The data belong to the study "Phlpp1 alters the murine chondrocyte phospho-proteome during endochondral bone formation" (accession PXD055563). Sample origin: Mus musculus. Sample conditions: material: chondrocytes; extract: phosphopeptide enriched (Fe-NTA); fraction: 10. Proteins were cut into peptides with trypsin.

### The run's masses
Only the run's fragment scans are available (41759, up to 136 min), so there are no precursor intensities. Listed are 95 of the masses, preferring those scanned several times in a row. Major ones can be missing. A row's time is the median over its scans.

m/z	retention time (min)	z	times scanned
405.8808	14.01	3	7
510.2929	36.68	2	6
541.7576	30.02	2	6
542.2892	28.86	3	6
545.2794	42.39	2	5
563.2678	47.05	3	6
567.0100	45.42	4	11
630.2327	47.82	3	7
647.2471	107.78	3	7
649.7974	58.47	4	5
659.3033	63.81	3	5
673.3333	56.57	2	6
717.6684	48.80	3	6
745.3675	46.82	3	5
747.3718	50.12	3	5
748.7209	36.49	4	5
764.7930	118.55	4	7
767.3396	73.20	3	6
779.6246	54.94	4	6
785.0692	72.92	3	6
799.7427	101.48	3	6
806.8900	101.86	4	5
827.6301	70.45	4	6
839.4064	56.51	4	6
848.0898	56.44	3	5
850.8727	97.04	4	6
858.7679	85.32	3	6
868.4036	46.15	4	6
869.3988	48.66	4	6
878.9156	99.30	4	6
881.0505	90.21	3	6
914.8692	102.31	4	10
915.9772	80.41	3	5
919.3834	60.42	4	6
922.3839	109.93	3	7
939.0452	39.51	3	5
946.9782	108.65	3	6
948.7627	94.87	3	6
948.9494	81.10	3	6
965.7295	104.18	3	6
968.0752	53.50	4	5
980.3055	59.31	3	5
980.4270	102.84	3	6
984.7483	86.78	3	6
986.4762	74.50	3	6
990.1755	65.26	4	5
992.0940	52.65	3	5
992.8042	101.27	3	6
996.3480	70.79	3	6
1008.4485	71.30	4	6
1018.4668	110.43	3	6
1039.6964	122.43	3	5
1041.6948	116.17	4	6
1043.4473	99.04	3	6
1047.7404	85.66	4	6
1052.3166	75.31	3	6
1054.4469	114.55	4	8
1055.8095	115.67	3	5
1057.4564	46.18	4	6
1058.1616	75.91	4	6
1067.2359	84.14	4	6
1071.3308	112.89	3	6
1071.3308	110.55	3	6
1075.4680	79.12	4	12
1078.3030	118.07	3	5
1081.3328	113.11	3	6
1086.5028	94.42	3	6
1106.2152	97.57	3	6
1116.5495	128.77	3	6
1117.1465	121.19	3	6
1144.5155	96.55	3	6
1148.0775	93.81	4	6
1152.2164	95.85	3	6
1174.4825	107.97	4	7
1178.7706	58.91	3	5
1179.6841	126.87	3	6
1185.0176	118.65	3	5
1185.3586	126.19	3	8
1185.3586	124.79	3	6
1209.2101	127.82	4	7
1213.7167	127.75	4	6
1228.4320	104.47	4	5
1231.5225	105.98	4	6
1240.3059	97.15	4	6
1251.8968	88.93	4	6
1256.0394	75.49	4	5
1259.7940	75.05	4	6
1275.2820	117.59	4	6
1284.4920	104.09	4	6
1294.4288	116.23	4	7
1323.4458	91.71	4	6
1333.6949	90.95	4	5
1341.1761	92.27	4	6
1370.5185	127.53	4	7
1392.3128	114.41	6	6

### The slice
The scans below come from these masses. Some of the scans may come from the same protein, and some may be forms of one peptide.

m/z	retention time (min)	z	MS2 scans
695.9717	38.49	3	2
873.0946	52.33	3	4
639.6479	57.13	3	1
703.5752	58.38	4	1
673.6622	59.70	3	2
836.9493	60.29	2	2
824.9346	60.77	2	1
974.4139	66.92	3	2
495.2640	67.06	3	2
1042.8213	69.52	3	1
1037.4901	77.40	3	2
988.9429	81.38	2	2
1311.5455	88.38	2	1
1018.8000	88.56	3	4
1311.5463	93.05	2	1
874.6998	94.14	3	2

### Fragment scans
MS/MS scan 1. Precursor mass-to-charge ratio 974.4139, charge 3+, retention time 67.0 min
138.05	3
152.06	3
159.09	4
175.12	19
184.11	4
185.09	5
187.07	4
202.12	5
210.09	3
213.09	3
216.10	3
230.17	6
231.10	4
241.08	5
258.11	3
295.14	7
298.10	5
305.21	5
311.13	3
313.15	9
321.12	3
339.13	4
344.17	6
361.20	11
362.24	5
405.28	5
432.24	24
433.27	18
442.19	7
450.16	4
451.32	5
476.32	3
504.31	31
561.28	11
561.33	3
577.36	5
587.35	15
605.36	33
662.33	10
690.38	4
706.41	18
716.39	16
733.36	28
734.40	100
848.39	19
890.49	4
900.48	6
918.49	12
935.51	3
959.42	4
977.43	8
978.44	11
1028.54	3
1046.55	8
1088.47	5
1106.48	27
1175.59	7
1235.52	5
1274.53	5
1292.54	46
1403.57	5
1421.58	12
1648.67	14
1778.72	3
Explained peaks: 175.12 y1 +R | 361.20 y2 +W | 432.24 y3 +A | 561.28 y4 +E | 662.33 y5 +T | 733.36 y6 +A | 848.39 y7 +D | 977.43 y8 +E | 1106.48 y9 +E | 1235.52 y10 +E | 1292.54 y11 +G | 1421.58 y12 +E | 362.24 b1 +(+304.21)-G | 433.27 b2 +A | 504.31 b3 +A | 605.36 b4 +T | 734.40 b5 +E | 918.49 b7 +PS | 1046.55 b8 +Q | 1175.59 b9 +E | 344.17 y2-17 | 959.42 y8-18 | 1088.47 y9-18 | 1274.53 y11-18 | 1403.57 y12-18 | 1648.67 y15-98 | 587.35 b4-18 | 716.39 b5-18 | 900.48 b7-18 | 1028.54 b8-18 | 405.28 a2 | 476.32 a3 | 577.36 a4 | 706.41 a5 | 890.49 a7 | 185.09 internal PS | 187.07 internal EG | 213.09 internal TE-18 | 216.10 internal SQ | 231.10 internal TE | 258.11 internal QE | 295.14 internal PSQ-18 | 313.15 internal PSQ | 442.19 internal EPSQ | 159.09 Imm-W | 305.21 cleaved tag
Candidate sequences:
#1 (+304.21)-GAATEPSQEGS(+79.97)TEGEEEDATEAWR (prob. 70%)
#2 (+304.21)-GAATEPSQEGST(+79.97)EGEEEDATEAWR (prob. 25%)
The doubt is over which residue is modified.

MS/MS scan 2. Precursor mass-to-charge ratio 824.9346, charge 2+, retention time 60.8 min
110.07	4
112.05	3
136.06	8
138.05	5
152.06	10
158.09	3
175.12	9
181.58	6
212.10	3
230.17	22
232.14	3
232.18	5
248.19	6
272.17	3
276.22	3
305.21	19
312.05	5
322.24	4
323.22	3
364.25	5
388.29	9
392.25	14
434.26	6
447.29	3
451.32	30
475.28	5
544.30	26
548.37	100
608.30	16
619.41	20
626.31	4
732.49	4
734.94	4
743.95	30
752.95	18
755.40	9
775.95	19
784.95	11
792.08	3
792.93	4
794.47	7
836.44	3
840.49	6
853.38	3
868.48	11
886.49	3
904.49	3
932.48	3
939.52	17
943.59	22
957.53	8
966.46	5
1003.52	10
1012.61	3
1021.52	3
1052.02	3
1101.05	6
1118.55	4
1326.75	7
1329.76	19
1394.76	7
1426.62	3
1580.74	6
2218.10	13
Explained peaks: 451.32 y1 +K(+304.21) | 548.37 y2 +P | 619.41 y3 +A | 732.49 y4 +L | 943.59 y6 +PN | 392.25 b1 +(+304.21)-S | 1012.61 y7-98 | 475.28 b2-64 | 608.30 b3-98 | 853.38 b5-64 | 932.48 b6-98 | 966.46 b6-64 | 1003.52 b7-98 | 364.25 a1 | 775.95 precursor-98^2 | 792.93 precursor-64^2 | 305.21 cleaved tag
Candidate sequences:
#1 (+304.21)-SM(+15.99)S(+79.97)PNLAPK(+304.21) (prob. 99%)

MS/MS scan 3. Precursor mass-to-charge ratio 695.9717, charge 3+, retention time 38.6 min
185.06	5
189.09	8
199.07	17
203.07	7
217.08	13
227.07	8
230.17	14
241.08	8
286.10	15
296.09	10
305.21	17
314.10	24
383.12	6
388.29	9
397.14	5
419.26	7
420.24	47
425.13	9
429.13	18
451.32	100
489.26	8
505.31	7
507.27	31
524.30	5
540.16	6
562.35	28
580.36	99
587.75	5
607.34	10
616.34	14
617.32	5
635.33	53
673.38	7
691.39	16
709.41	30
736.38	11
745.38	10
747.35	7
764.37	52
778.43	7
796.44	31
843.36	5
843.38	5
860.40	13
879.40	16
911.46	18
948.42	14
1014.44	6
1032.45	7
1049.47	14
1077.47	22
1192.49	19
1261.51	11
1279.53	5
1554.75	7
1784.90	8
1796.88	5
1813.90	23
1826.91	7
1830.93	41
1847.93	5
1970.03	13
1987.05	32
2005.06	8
Explained peaks: 451.32 y1 +K(+304.21) | 580.36 y2 +E | 709.41 y3 +E | 796.44 y4 +S | 911.46 y5 +D | 420.24 b1 +(+304.21)-N(+0.98) | 562.35 y2-18 | 691.39 y3-18 | 778.43 y4-18 | 489.26 b2-98 | 617.32 b3-98 | 948.42 b6-98 | 1077.47 b7-98 | 1192.49 b8-98 | 1279.53 b9-98 | 185.06 internal DS-18 | 189.09 internal SE-28 | 199.07 internal SE-18 | 203.07 internal DS | 217.08 internal SE | 305.21 cleaved tag
Candidate sequences:
#1 (+304.21)-N(+0.98)S(+79.97)QEDSEDSEEK(+304.21) (prob. 90%)

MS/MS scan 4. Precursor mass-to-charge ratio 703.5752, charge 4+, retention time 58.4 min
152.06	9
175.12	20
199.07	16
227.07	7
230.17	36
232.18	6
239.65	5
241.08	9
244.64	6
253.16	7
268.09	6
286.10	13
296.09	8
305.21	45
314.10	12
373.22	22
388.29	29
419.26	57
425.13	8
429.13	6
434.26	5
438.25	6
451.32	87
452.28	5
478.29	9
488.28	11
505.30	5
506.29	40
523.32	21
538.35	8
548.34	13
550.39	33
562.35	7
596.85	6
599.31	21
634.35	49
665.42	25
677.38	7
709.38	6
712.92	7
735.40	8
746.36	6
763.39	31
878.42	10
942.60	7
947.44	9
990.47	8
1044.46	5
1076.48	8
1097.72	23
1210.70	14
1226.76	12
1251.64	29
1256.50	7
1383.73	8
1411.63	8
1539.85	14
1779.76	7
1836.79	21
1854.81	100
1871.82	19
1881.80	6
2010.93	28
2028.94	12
Explained peaks: 451.32 y1 +K(+304.21) | 550.39 y2 +V | 665.42 y3 +D | 1097.72 y4 +K(+304.21) | 1226.76 y5 +E | 419.26 b1 +(+304.21)-N | 506.29 b2 +S | 634.35 b3 +Q | 763.39 b4 +E | 878.42 b5 +D | 712.92 y7-98^2 | 1539.85 y8-98 | 488.28 b2-18 | 746.36 b4-17 | 947.44 b6-98 | 1076.48 b7-98 | 478.29 a2 | 735.40 a4 | 677.38 internal EK(+304.21)D | 305.21 cleaved tag
Candidate sequences:
#1 (+304.21)-NSQEDS(+79.97)EDS(+79.97)EEK(+304.21)DVK(+304.21) (prob. 99%)

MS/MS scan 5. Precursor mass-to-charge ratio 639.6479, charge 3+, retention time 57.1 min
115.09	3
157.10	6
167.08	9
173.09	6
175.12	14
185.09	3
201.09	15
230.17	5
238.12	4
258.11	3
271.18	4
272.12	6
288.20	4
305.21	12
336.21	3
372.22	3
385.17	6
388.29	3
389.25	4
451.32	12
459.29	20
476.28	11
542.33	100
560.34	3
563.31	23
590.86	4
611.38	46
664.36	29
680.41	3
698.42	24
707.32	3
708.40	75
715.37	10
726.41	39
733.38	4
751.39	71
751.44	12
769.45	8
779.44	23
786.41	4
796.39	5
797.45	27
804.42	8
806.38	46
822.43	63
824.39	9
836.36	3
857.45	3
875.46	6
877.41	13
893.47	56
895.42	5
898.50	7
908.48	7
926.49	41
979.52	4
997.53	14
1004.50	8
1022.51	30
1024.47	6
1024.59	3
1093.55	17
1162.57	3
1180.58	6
Explained peaks: 175.12 y1 +R | 288.20 y2 +L | 389.25 y3 +T | 476.28 y4 +S | 563.31 y5 +S | 664.36 y6 +T | 751.39 y7 +S | 822.43 y8 +A | 893.47 y9 +A | 1022.51 y10 +E | 1093.55 y11 +A | 1180.58 y12 +S | 459.29 b2 +(+304.21)-PG | 824.39 b5 +T(+79.97)PS | 895.42 b6 +A | 1024.47 b7 +E | 271.18 y2-17 | 372.22 y3-17 | 733.38 y7-18 | 804.42 y8-18 | 875.46 y9-18 | 1004.50 y10-18 | 1162.57 y12-18 | 542.33 b3-98 | 726.41 b5-98 | 806.38 b5-18 | 797.45 b6-98 | 877.41 b6-18 | 926.49 b7-98 | 997.53 b8-98 | 796.39 a5 | 157.10 internal PS-28 | 167.08 internal PS-18 | 173.09 internal AE-28 | 185.09 internal PS | 201.09 internal AE | 272.12 internal AEA | 385.17 internal PSAE | 305.21 cleaved tag
Candidate sequences:
#1 (+304.21)-PGT(+79.97)PSAEAASTSSTLR (prob. 99%)

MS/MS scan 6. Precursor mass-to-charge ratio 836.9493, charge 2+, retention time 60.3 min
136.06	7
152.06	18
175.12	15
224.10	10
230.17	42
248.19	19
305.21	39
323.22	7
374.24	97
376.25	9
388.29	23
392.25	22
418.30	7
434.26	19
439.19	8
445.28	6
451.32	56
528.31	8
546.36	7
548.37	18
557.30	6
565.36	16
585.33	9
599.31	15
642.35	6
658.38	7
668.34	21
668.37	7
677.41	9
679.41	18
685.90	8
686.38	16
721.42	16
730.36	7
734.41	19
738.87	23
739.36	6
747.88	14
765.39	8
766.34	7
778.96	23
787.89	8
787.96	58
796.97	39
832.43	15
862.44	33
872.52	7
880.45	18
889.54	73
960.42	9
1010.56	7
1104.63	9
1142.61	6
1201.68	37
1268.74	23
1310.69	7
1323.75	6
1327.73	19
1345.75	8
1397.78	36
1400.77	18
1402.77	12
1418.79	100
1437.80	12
Explained peaks: 451.32 y1 +K(+304.21) | 565.36 y2 +N | 679.41 y3 +N | 889.54 y5 +PL | 445.28 y5^2 | 1104.63 y8 +GGT | 1201.68 y9 +P | 872.52 y5-17 | 528.31 b3-98 | 585.33 b4-98 | 686.38 b5-98 | 766.34 b5-18 | 1010.56 b8-98 | 787.96 precursor-98^2 | 305.21 cleaved tag
Candidate sequences:
#1 (+304.21)-S(+79.97)PGGTPLNNK(+304.21) (prob. 99%)

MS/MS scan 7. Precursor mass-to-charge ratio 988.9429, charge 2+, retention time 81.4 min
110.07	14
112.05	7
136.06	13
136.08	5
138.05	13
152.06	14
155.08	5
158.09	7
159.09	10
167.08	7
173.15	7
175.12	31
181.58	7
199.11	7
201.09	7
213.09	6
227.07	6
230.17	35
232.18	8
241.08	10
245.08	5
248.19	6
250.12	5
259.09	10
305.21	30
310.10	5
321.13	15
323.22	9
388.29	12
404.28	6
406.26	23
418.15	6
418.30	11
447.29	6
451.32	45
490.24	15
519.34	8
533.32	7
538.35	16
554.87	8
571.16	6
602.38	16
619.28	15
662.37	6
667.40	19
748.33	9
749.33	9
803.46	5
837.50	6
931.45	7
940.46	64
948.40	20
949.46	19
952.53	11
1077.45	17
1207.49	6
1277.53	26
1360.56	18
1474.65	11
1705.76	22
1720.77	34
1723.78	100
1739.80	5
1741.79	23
Explained peaks: 175.12 y1 +R | 490.24 y3 +WE | 619.28 y4 +E | 748.33 y5 +E | 948.40 y7 +AE | 1077.45 y8 +E | 1277.53 y10 +AE | 406.26 b1 +(+304.21)-T | 519.34 b2 +L | 158.09 y1-17 | 1360.56 y11-98 | 602.38 b3-98 | 159.09 Imm-W | 305.21 cleaved tag
Candidate sequences:
#1 (+304.21)-TLT(+79.97)AEEAEEEWER (prob. 99%)

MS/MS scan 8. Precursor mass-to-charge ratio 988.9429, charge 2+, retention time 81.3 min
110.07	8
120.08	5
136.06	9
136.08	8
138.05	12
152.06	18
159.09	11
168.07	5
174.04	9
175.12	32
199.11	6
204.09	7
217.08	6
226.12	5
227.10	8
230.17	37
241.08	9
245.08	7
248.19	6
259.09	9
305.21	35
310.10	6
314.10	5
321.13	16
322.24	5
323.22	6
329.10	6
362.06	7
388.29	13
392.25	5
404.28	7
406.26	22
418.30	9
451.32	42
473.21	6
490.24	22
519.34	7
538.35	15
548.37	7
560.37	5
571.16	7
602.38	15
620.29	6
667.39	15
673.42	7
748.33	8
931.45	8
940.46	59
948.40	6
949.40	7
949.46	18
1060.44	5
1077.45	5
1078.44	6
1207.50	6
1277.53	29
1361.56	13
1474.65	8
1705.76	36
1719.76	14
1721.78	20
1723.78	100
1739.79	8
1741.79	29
The same precursor as scan 7 and at about the same time. Recurring here: scan 7's b1, b2, y1, y3, y5, y7, y8 and y10.
Explained peaks: 175.12 y1 +R | 490.24 y3 +WE | 748.33 y5 +EE | 948.40 y7 +AE | 1077.45 y8 +E | 1277.53 y10 +AE | 406.26 b1 +(+304.21)-T | 519.34 b2 +L | 473.21 y3-17 | 602.38 b3-98 | 673.42 b4-98 | 159.09 Imm-W | 305.21 cleaved tag | 949.40 y7 M+1
Candidate sequences:
#1 (+304.21)-TLT(+79.97)AEEAEEEWER (prob. 99%)

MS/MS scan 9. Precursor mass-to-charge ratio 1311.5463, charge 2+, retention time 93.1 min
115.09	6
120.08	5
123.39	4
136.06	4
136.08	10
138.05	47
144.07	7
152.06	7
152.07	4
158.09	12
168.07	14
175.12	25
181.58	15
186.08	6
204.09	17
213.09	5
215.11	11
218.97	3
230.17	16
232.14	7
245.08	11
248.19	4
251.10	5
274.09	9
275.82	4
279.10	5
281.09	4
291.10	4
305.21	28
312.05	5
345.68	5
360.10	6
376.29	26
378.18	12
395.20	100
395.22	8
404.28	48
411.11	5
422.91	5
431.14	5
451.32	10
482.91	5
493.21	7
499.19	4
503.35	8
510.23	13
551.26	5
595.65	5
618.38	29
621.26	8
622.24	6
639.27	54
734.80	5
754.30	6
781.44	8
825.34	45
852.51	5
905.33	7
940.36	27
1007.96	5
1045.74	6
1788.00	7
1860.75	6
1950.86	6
Explained peaks: 175.12 y1 +R | 232.14 y2 +G | 395.20 y3 +Y | 510.23 y4 +D | 639.27 y5 +E | 754.30 y6 +D | 825.34 y7 +A | 940.36 y8 +D | 404.28 b1 +(+304.21)-V | 503.35 b2 +V | 618.38 b3 +D | 781.44 b4 +Y | 158.09 y1-17 | 215.11 y2-17 | 378.18 y3-17 | 493.21 y4-17 | 621.26 y5-18 | 622.24 y5-17 | 376.29 a1 | 245.08 internal DE | 251.10 internal DY-28 | 279.10 internal DY | 360.10 internal DED | 431.14 internal DADE | 120.08 Imm-F | 136.08 Imm-Y | 305.21 cleaved tag
Candidate sequences:
#1 (+304.21)-VVDYS(+79.97)QFQESDDADEDYGR (prob. 85%)
#2 (+304.21)-VVDYSQFQES(+79.97)DDADEDYGR (prob. 10%)
The doubt is over which residue is modified.

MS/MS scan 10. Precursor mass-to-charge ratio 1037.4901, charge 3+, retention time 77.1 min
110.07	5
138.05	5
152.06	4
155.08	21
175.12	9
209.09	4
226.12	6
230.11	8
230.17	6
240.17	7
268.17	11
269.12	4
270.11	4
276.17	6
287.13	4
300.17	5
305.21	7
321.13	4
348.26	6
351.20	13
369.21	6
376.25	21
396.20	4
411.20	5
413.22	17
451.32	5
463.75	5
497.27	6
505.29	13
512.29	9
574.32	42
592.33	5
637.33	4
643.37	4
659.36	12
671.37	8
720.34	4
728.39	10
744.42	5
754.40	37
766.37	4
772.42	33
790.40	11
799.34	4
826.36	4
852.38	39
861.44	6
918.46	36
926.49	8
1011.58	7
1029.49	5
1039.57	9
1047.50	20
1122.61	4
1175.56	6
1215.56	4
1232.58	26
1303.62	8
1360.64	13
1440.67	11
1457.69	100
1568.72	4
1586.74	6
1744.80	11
Explained peaks: 175.12 y1 +R | 276.17 y2 +T | 413.22 y3 +H | 512.29 y4 +V | 659.36 y5 +F | 790.40 y6 +M | 861.44 y7 +A | 918.46 y8 +G | 1047.50 y9 +E | 1175.56 y10 +Q | 1232.58 y11 +G | 1303.62 y12 +A | 1360.64 y13 +G | 1457.69 y14 +P | 1586.74 y15 +E | 1744.80 y17 +GT | 376.25 b1 +(+304.21)-A | 505.29 b2 +E | 396.20 y3-17 | 1029.49 y9-18 | 1215.56 y11-17 | 1440.67 y14-17 | 720.34 y14-18^2 | 1568.72 y15-18 | 574.32 b3-98 | 671.37 b4-98 | 772.42 b5-98 | 852.38 b5-18 | 926.49 b7-98 | 1039.57 b8-98 | 348.26 a1 | 155.08 internal PG | 226.12 internal PGA | 230.11 internal TQ | 268.17 internal PGL | 269.12 internal TQG-18 | 287.13 internal TQG | 369.21 internal TPGL | 411.20 internal PGAGQ | 497.27 internal PGLTQ | 110.07 Imm-H | 305.21 cleaved tag
Candidate sequences:
#1 (+304.21)-AES(+79.97)PTPGLTQGTEPGAGQEGAMFVHTR (prob. 85%)
#2 (+304.21)-AESPT(+79.97)PGLTQGTEPGAGQEGAMFVHTR (prob. 10%)
The doubt is over which residue is modified.

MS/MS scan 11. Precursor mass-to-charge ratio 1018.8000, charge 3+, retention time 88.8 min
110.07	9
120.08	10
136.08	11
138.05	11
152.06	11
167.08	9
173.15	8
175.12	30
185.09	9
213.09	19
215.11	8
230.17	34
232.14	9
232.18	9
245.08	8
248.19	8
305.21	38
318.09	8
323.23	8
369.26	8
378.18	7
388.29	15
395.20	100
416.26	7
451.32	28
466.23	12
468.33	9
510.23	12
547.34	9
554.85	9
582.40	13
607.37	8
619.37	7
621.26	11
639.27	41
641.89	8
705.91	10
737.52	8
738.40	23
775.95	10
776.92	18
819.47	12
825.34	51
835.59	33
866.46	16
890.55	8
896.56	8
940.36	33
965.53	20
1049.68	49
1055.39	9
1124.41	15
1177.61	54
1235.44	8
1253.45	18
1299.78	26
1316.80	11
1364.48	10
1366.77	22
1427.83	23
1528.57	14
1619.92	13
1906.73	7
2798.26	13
Compared with scan 9, this peptide measures about 432.30 Da heavier. Recurring here: that scan's y1, y2, y3, y4, y5, y7 and y8.
Explained peaks: 175.12 y1 +R | 232.14 y2 +G | 395.20 y3 +Y | 510.23 y4 +D | 639.27 y5 +E | 825.34 y7 +AD | 940.36 y8 +D | 1055.39 y9 +D | 737.52 b1 +(+304.21)-K(+304.21) | 369.26 b1^2 | 468.33 b3^2 +VV | 607.37 b5^2 +DY | 215.11 y2-17 | 378.18 y3-17 | 621.26 y5-18 | 1124.41 y10-98 | 1253.45 y11-98 | 1528.57 y13-98 | 1906.73 y16-98 | 641.89 b6-18^2 | 705.91 b7-18^2 | 120.08 Imm-F | 136.08 Imm-Y | 305.21 cleaved tag
Candidate sequences:
#1 (+304.21)-K(+304.21)VVDYSQFQES(+79.97)DDADEDYGR (prob. 55%)
#2 (+304.21)-K(+304.21)VVDYS(+79.97)QFQESDDADEDYGR (prob. 45%)
The doubt is over which residue is modified.

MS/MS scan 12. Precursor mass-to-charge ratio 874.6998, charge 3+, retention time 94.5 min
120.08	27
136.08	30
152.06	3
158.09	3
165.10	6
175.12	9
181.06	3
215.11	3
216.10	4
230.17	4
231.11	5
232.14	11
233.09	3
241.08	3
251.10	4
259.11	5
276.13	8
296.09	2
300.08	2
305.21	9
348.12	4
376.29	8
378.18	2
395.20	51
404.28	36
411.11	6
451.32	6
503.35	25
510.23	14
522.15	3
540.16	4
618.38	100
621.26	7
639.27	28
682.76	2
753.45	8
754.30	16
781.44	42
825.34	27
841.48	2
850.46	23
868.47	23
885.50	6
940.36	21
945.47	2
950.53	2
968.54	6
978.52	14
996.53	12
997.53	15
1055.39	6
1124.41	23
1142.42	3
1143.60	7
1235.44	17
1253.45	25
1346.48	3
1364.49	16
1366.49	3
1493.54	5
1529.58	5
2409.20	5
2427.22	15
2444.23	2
Same neutral mass as scan 9, in a different charge state. A modification may sit on another residue here, which would move the fragments between the two sites. The peaks in common include that scan's y1, y2, y3, y4, y5, y6, y7 and y8.
Explained peaks: 175.12 y1 +R | 232.14 y2 +G | 395.20 y3 +Y | 510.23 y4 +D | 639.27 y5 +E | 754.30 y6 +D | 825.34 y7 +A | 940.36 y8 +D | 1055.39 y9 +D | 404.28 b1 +(+304.21)-V | 503.35 b2 +V | 618.38 b3 +D | 781.44 b4 +Y | 868.47 b5 +S | 996.53 b6 +Q | 1143.60 b7 +F | 158.09 y1-17 | 215.11 y2-17 | 378.18 y3-17 | 621.26 y5-18 | 1124.41 y10-98 | 1253.45 y11-98 | 850.46 b5-18 | 978.52 b6-18 | 376.29 a1 | 753.45 a4 | 968.54 a6 | 216.10 internal SQ | 233.09 internal YS-18 | 251.10 internal YS | 276.13 internal QF | 120.08 Imm-F | 136.08 Imm-Y | 305.21 cleaved tag | 997.53 b6 M+1
Candidate sequences:
#1 (+304.21)-VVDYSQFQES(+79.97)DDADEDYGR (prob. 99%)

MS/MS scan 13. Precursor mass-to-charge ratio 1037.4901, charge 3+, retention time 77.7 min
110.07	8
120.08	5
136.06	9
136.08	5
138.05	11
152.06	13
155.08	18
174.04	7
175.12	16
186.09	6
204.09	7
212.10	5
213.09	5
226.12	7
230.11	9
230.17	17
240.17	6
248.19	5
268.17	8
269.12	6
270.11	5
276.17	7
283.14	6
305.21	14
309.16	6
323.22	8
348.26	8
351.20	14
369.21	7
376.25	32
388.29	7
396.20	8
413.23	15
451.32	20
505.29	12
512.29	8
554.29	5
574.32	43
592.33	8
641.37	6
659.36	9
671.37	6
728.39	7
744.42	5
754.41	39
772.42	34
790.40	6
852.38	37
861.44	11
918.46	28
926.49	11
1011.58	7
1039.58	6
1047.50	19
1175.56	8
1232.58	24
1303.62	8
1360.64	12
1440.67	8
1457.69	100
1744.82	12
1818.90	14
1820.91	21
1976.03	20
Same precursor as scan 10. Recurring here: scan 10's y8, y9, y10, y11, y12, y13, y14 and y17.
Explained peaks: 175.12 y1 +R | 276.17 y2 +T | 413.23 y3 +H | 512.29 y4 +V | 659.36 y5 +F | 790.40 y6 +M | 861.44 y7 +A | 918.46 y8 +G | 1047.50 y9 +E | 1175.56 y10 +Q | 1232.58 y11 +G | 1303.62 y12 +A | 1360.64 y13 +G | 1457.69 y14 +P | 1744.82 y17 +GTE | 376.25 b1 +(+304.21)-A | 505.29 b2 +E | 396.20 y3-17 | 1440.67 y14-17 | 574.32 b3-98 | 671.37 b4-98 | 772.42 b5-98 | 852.38 b5-18 | 926.49 b7-98 | 1039.58 b8-98 | 348.26 a1 | 155.08 internal PG | 186.09 internal QG | 212.10 internal TQ-18 | 226.12 internal PGA | 230.11 internal TQ | 268.17 internal PGL | 283.14 internal PGAG | 369.21 internal TPGL | 554.29 internal PGLTQG | 110.07 Imm-H | 120.08 Imm-F | 305.21 cleaved tag
Candidate sequences:
#1 (+304.21)-AES(+79.97)PTPGLTQGTEPGAGQEGAMFVHTR (prob. 85%)
#2 (+304.21)-AESPT(+79.97)PGLTQGTEPGAGQEGAMFVHTR (prob. 10%)
The doubt is over which residue is modified.

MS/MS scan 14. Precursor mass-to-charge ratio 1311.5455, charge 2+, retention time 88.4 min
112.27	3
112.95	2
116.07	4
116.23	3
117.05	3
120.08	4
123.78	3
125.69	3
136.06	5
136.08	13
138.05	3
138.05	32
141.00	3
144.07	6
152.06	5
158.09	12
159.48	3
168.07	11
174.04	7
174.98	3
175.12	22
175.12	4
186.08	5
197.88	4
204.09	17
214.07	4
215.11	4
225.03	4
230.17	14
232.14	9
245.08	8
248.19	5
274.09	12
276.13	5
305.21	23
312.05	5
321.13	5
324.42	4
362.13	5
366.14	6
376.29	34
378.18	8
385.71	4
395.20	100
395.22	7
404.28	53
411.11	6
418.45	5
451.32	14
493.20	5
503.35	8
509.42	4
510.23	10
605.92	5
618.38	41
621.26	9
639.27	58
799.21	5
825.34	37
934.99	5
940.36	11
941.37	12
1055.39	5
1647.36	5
Explained peaks: 175.12 y1 +R | 232.14 y2 +G | 395.20 y3 +Y | 510.23 y4 +D | 639.27 y5 +E | 825.34 y7 +AD | 940.36 y8 +D | 1055.39 y9 +D | 404.28 b1 +(+304.21)-V | 503.35 b2 +V | 618.38 b3 +D | 158.09 y1-17 | 215.11 y2-17 | 378.18 y3-17 | 493.20 y4-17 | 621.26 y5-18 | 376.29 a1 | 245.08 internal DE | 276.13 internal QF | 120.08 Imm-F | 136.08 Imm-Y | 305.21 cleaved tag | 941.37 y8 M+1
Candidate sequences:
#1 (+304.21)-VVDYS(+79.97)QFQESDDADEDYGR (prob. 45%)
#2 (+304.21)-VVDYSQFQES(+79.97)DDADEDYGR (prob. 40%)
#3 (+304.21)-VVDY(+79.97)SQFQESDDADEDYGR (prob. 10%)
The doubt is over which residue is modified.

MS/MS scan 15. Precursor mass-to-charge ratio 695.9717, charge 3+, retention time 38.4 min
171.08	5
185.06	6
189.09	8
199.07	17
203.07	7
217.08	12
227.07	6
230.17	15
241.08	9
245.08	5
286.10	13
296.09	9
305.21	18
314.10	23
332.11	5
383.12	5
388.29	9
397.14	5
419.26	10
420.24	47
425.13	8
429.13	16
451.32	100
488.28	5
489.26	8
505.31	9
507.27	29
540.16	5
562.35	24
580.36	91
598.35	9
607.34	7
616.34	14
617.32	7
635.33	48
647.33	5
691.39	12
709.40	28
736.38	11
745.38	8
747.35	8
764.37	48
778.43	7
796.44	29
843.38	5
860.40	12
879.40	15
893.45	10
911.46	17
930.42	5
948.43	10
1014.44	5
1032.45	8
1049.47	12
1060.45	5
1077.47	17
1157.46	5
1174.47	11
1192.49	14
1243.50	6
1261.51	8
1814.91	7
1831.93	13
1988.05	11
Same precursor as scan 3 and at about the same time. Recurring here: scan 3's b1, y1, y2, y3, y4 and y5.
Explained peaks: 451.32 y1 +K(+304.21) | 580.36 y2 +E | 709.40 y3 +E | 796.44 y4 +S | 911.46 y5 +D | 420.24 b1 +(+304.21)-N(+0.98) | 562.35 y2-18 | 691.39 y3-18 | 778.43 y4-18 | 893.45 y5-18 | 489.26 b2-98 | 617.32 b3-98 | 948.43 b6-98 | 1077.47 b7-98 | 1192.49 b8-98 | 185.06 internal DS-18 | 189.09 internal SE-28 | 199.07 internal SE-18 | 203.07 internal DS | 217.08 internal SE | 227.07 internal ED-18 | 245.08 internal ED | 314.10 internal EDS-18 | 332.11 internal EDS | 305.21 cleaved tag
Candidate sequences:
#1 (+304.21)-N(+0.98)S(+79.97)QEDSEDSEEK(+304.21) (prob. 70%)
#2 (+304.21)-NS(+79.97)Q(+0.98)EDSEDSEEK(+304.21) (prob. 15%)

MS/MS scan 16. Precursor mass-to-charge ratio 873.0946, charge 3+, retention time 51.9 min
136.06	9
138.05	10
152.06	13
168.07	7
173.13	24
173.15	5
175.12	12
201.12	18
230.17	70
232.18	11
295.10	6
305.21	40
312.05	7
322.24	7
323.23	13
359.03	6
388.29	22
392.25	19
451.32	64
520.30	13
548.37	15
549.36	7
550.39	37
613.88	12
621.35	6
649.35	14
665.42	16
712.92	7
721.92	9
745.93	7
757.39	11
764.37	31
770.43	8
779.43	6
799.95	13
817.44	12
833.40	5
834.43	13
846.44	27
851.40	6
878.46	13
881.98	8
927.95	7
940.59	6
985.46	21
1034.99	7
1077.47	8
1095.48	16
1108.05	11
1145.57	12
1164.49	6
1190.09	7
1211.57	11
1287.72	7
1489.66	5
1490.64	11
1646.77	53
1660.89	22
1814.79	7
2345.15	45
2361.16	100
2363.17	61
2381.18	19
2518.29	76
Compared with scan 4, this peptide measures about 194.01 Da lighter. The peaks in common include scan 4's y1, y2 and y3.
Explained peaks: 451.32 y1 +K(+304.21) | 550.39 y2 +V | 665.42 y3 +D | 549.36 y4^2 +K(+304.21) | 613.88 y5^2 +E | 392.25 b1 +(+304.21)-S | 520.30 b2 +Q | 649.35 b3 +E | 764.37 b4 +D | 851.40 b5 +S | 1095.48 b7 +ED | 712.92 y7-98^2 | 770.43 y8-98^2 | 878.46 y10-98^2 | 833.40 b5-18 | 1077.47 b7-18 | 1164.49 b8-98 | 927.95 b11-98^2 | 985.46 b12-98^2 | 1034.99 b13-98^2 | 621.35 a3 | 305.21 cleaved tag
Candidate sequences:
#1 (+304.21)-SQEDSEDS(+79.97)EEK(+304.21)DVK(+304.21) (prob. 95%)

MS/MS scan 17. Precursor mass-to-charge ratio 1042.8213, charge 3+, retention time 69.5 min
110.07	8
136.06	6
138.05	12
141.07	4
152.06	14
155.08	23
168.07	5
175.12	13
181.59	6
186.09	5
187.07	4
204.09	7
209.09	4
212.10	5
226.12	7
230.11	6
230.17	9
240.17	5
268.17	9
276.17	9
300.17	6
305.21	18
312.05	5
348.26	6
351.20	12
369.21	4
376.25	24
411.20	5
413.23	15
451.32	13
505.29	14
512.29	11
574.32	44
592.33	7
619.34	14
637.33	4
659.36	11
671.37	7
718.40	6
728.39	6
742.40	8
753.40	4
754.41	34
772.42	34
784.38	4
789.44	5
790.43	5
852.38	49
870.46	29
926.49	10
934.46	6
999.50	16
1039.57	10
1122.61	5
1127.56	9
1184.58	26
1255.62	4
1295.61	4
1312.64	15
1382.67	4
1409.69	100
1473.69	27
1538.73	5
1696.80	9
Against scan 10, this peptide measures about 15.99 Da heavier. The peaks in common include that scan's b1, b2, y1, y2, y3, y4 and y5. Moved by the same mass: scan 10's y8 to 934.46, y14 to 1473.69.
Explained peaks: 175.12 y1 +R | 276.17 y2 +T | 413.23 y3 +H | 512.29 y4 +V | 659.36 y5 +F | 934.46 y8 +GAM(+15.99) | 1473.69 y14 | 376.25 b1 +(+304.21)-A | 505.29 b2 +E | 592.33 b3 +S | 742.40 y6-64 | 870.46 y8-64 | 999.50 y9-64 | 1127.56 y10-64 | 1184.58 y11-64 | 1255.62 y12-64 | 1312.64 y13-64 | 1409.69 y14-64 | 1538.73 y15-64 | 1696.80 y17-64 | 574.32 b3-18 | 671.37 b4-18 | 772.42 b5-98 | 926.49 b7-98 | 1039.57 b8-98 | 348.26 a1 | 186.09 internal GAG | 226.12 internal PGA | 268.17 internal PGL | 369.21 internal PGLT | 411.20 internal PGAGQ | 110.07 Imm-H | 305.21 cleaved tag
Candidate sequences:
#1 (+304.21)-AESPT(+79.97)PGLTQGTEPGAGQEGAM(+15.99)FVHTR (prob. 70%)
#2 (+304.21)-AES(+79.97)PTPGLTQGTEPGAGQEGAM(+15.99)FVHTR (prob. 25%)
The doubt is over which residue is modified.

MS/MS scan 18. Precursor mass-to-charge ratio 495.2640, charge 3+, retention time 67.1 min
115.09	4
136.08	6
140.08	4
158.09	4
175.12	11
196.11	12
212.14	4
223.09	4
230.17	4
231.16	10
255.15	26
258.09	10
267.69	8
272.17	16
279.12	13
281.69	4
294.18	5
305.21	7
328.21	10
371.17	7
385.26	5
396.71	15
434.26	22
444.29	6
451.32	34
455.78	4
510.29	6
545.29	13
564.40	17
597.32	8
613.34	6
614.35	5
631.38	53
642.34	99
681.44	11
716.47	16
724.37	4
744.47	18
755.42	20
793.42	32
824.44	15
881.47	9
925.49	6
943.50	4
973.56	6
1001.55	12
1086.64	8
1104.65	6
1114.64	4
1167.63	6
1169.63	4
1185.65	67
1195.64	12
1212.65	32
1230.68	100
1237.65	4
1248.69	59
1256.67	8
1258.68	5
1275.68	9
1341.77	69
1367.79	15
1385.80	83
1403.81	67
Explained peaks: 175.12 y1 +R | 272.17 y2 +P | 385.26 y3 +I | 545.29 y4 +C(+57.02) | 642.34 y5 +P | 755.42 y6 +L | 231.16 b1^2 +(+304.21)-R | 281.69 b2^2 +T | 158.09 y1-17 | 255.15 y2-17 | 925.49 y8-98 | 631.38 b3-98 | 744.47 b4-98 | 1001.55 b6-98 | 1114.64 b7-98 | 371.17 internal LPC(+57.02) | 305.21 cleaved tag
Candidate sequences:
#1 (+304.21)-RTS(+79.97)LPC(+57.02)IPR (prob. 95%)

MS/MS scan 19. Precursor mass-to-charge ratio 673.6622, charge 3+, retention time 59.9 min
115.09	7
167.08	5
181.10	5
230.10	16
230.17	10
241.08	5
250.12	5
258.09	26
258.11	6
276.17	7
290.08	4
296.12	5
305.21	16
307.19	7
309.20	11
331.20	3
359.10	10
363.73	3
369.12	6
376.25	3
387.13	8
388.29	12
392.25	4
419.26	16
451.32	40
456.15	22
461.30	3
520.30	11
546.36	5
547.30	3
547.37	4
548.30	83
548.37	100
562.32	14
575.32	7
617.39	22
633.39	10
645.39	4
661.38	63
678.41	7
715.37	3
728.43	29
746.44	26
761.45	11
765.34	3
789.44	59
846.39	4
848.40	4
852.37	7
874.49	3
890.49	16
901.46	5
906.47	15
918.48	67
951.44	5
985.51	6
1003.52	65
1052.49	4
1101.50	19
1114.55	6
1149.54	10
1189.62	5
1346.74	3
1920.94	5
Explained peaks: 451.32 y1 +K(+304.21) | 548.37 y2 +P | 715.37 y3 +S(+79.97) | 1101.50 y6 +PC(+57.02)E | 419.26 b1 +(+304.21)-N | 548.30 b2 +E | 661.38 b3 +L | 789.44 b4 +Q | 918.48 b5 +E | 617.39 y3-98 | 309.20 y3-98^2 | 746.44 y4-98 | 906.47 y5-98 | 1003.52 y6-98 | 901.46 b5-17 | 520.30 a2 | 633.39 a3 | 761.45 a4 | 890.49 a5 | 230.10 internal PC(+57.02)-28 | 258.09 internal PC(+57.02) | 258.11 internal QE | 290.08 internal C(+57.02)E | 369.12 internal EPC(+57.02)-18 | 387.13 internal EPC(+57.02) | 305.21 cleaved tag
Candidate sequences:
#1 (+304.21)-NELQEPC(+57.02)ES(+79.97)PK(+304.21) (prob. 99%)

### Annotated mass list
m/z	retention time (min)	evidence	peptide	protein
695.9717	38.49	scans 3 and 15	(+304.21)-N(+0.98)S(+79.97)QEDSEDSEEK(+304.21)	Nucks1
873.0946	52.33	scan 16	(+304.21)-SQEDSEDS(+79.97)EEK(+304.21)DVK(+304.21)	Nucks1
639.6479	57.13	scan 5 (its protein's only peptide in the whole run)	(+304.21)-PGT(+79.97)PSAEAASTSSTLR	Gtf2f1 (rests on one peptide)
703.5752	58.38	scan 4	(+304.21)-NSQEDS(+79.97)EDS(+79.97)EEK(+304.21)DVK(+304.21)	Nucks1
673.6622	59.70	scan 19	(+304.21)-NELQEPC(+57.02)ES(+79.97)PK(+304.21)	Pcf11
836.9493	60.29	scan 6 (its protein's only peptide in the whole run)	(+304.21)-S(+79.97)PGGTPLNNK(+304.21)	Prr11 (rests on one peptide)
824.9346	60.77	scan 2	(+304.21)-SM(+15.99)S(+79.97)PNLAPK(+304.21)	Pcf11
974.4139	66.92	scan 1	(+304.21)-GAATEPSQEGS(+79.97)TEGEEEDATEAWR (site uncertain)	Mon1a
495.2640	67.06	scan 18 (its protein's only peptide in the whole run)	(+304.21)-RTS(+79.97)LPC(+57.02)IPR	Pde3a (rests on one peptide)
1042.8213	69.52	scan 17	(+304.21)-AESPT(+79.97)PGLTQGTEPGAGQEGAM(+15.99)FVHTR (site uncertain)	Mon1a
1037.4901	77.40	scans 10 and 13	(+304.21)-AES(+79.97)PTPGLTQGTEPGAGQEGAMFVHTR (site uncertain)	Mon1a
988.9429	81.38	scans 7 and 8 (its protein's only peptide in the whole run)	(+304.21)-TLT(+79.97)AEEAEEEWER	Gtf2f1 (rests on one peptide)
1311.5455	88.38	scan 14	(+304.21)-VVDYS(+79.97)QFQESDDADEDYGR (site uncertain)	Nucks1
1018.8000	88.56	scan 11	(+304.21)-K(+304.21)VVDYSQFQES(+79.97)DDADEDYGR (site uncertain)	Nucks1
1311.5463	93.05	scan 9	(+304.21)-VVDYS(+79.97)QFQESDDADEDYGR (site uncertain)	Nucks1
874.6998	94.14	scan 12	(+304.21)-VVDYSQFQES(+79.97)DDADEDYGR	Nucks1

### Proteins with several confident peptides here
- Scans 1, 10, 13 and 17: 2 peptides of Vacuolar fusion protein MON1 homolog A (Mon1a, Q6PDG8). These scans cover residues 29-55 and 130-153 of its 556 residues.
- Scans 2 and 19: 2 peptides of Pre-mRNA cleavage complex 2 protein Pcf11 (Pcf11, G3X9Z4). These scans cover residues 510-518 and 1510-1520 of its 1553 residues.
- Scans 3, 4, 9, 11, 12, 14, 15 and 16: 5 peptides of Nuclear ubiquitous casein and cyclin-dependent kinase substrate 1 (Nucks1, Q80XU3). These scans cover residues 9-28 and 53-67 of its 234 residues.
- Scans 5, 7 and 8: 2 peptides of General transcription factor IIF subunit 1 (Gtf2f1, Q3THK3). These scans cover residues 154-166 and 387-402 of its 508 residues.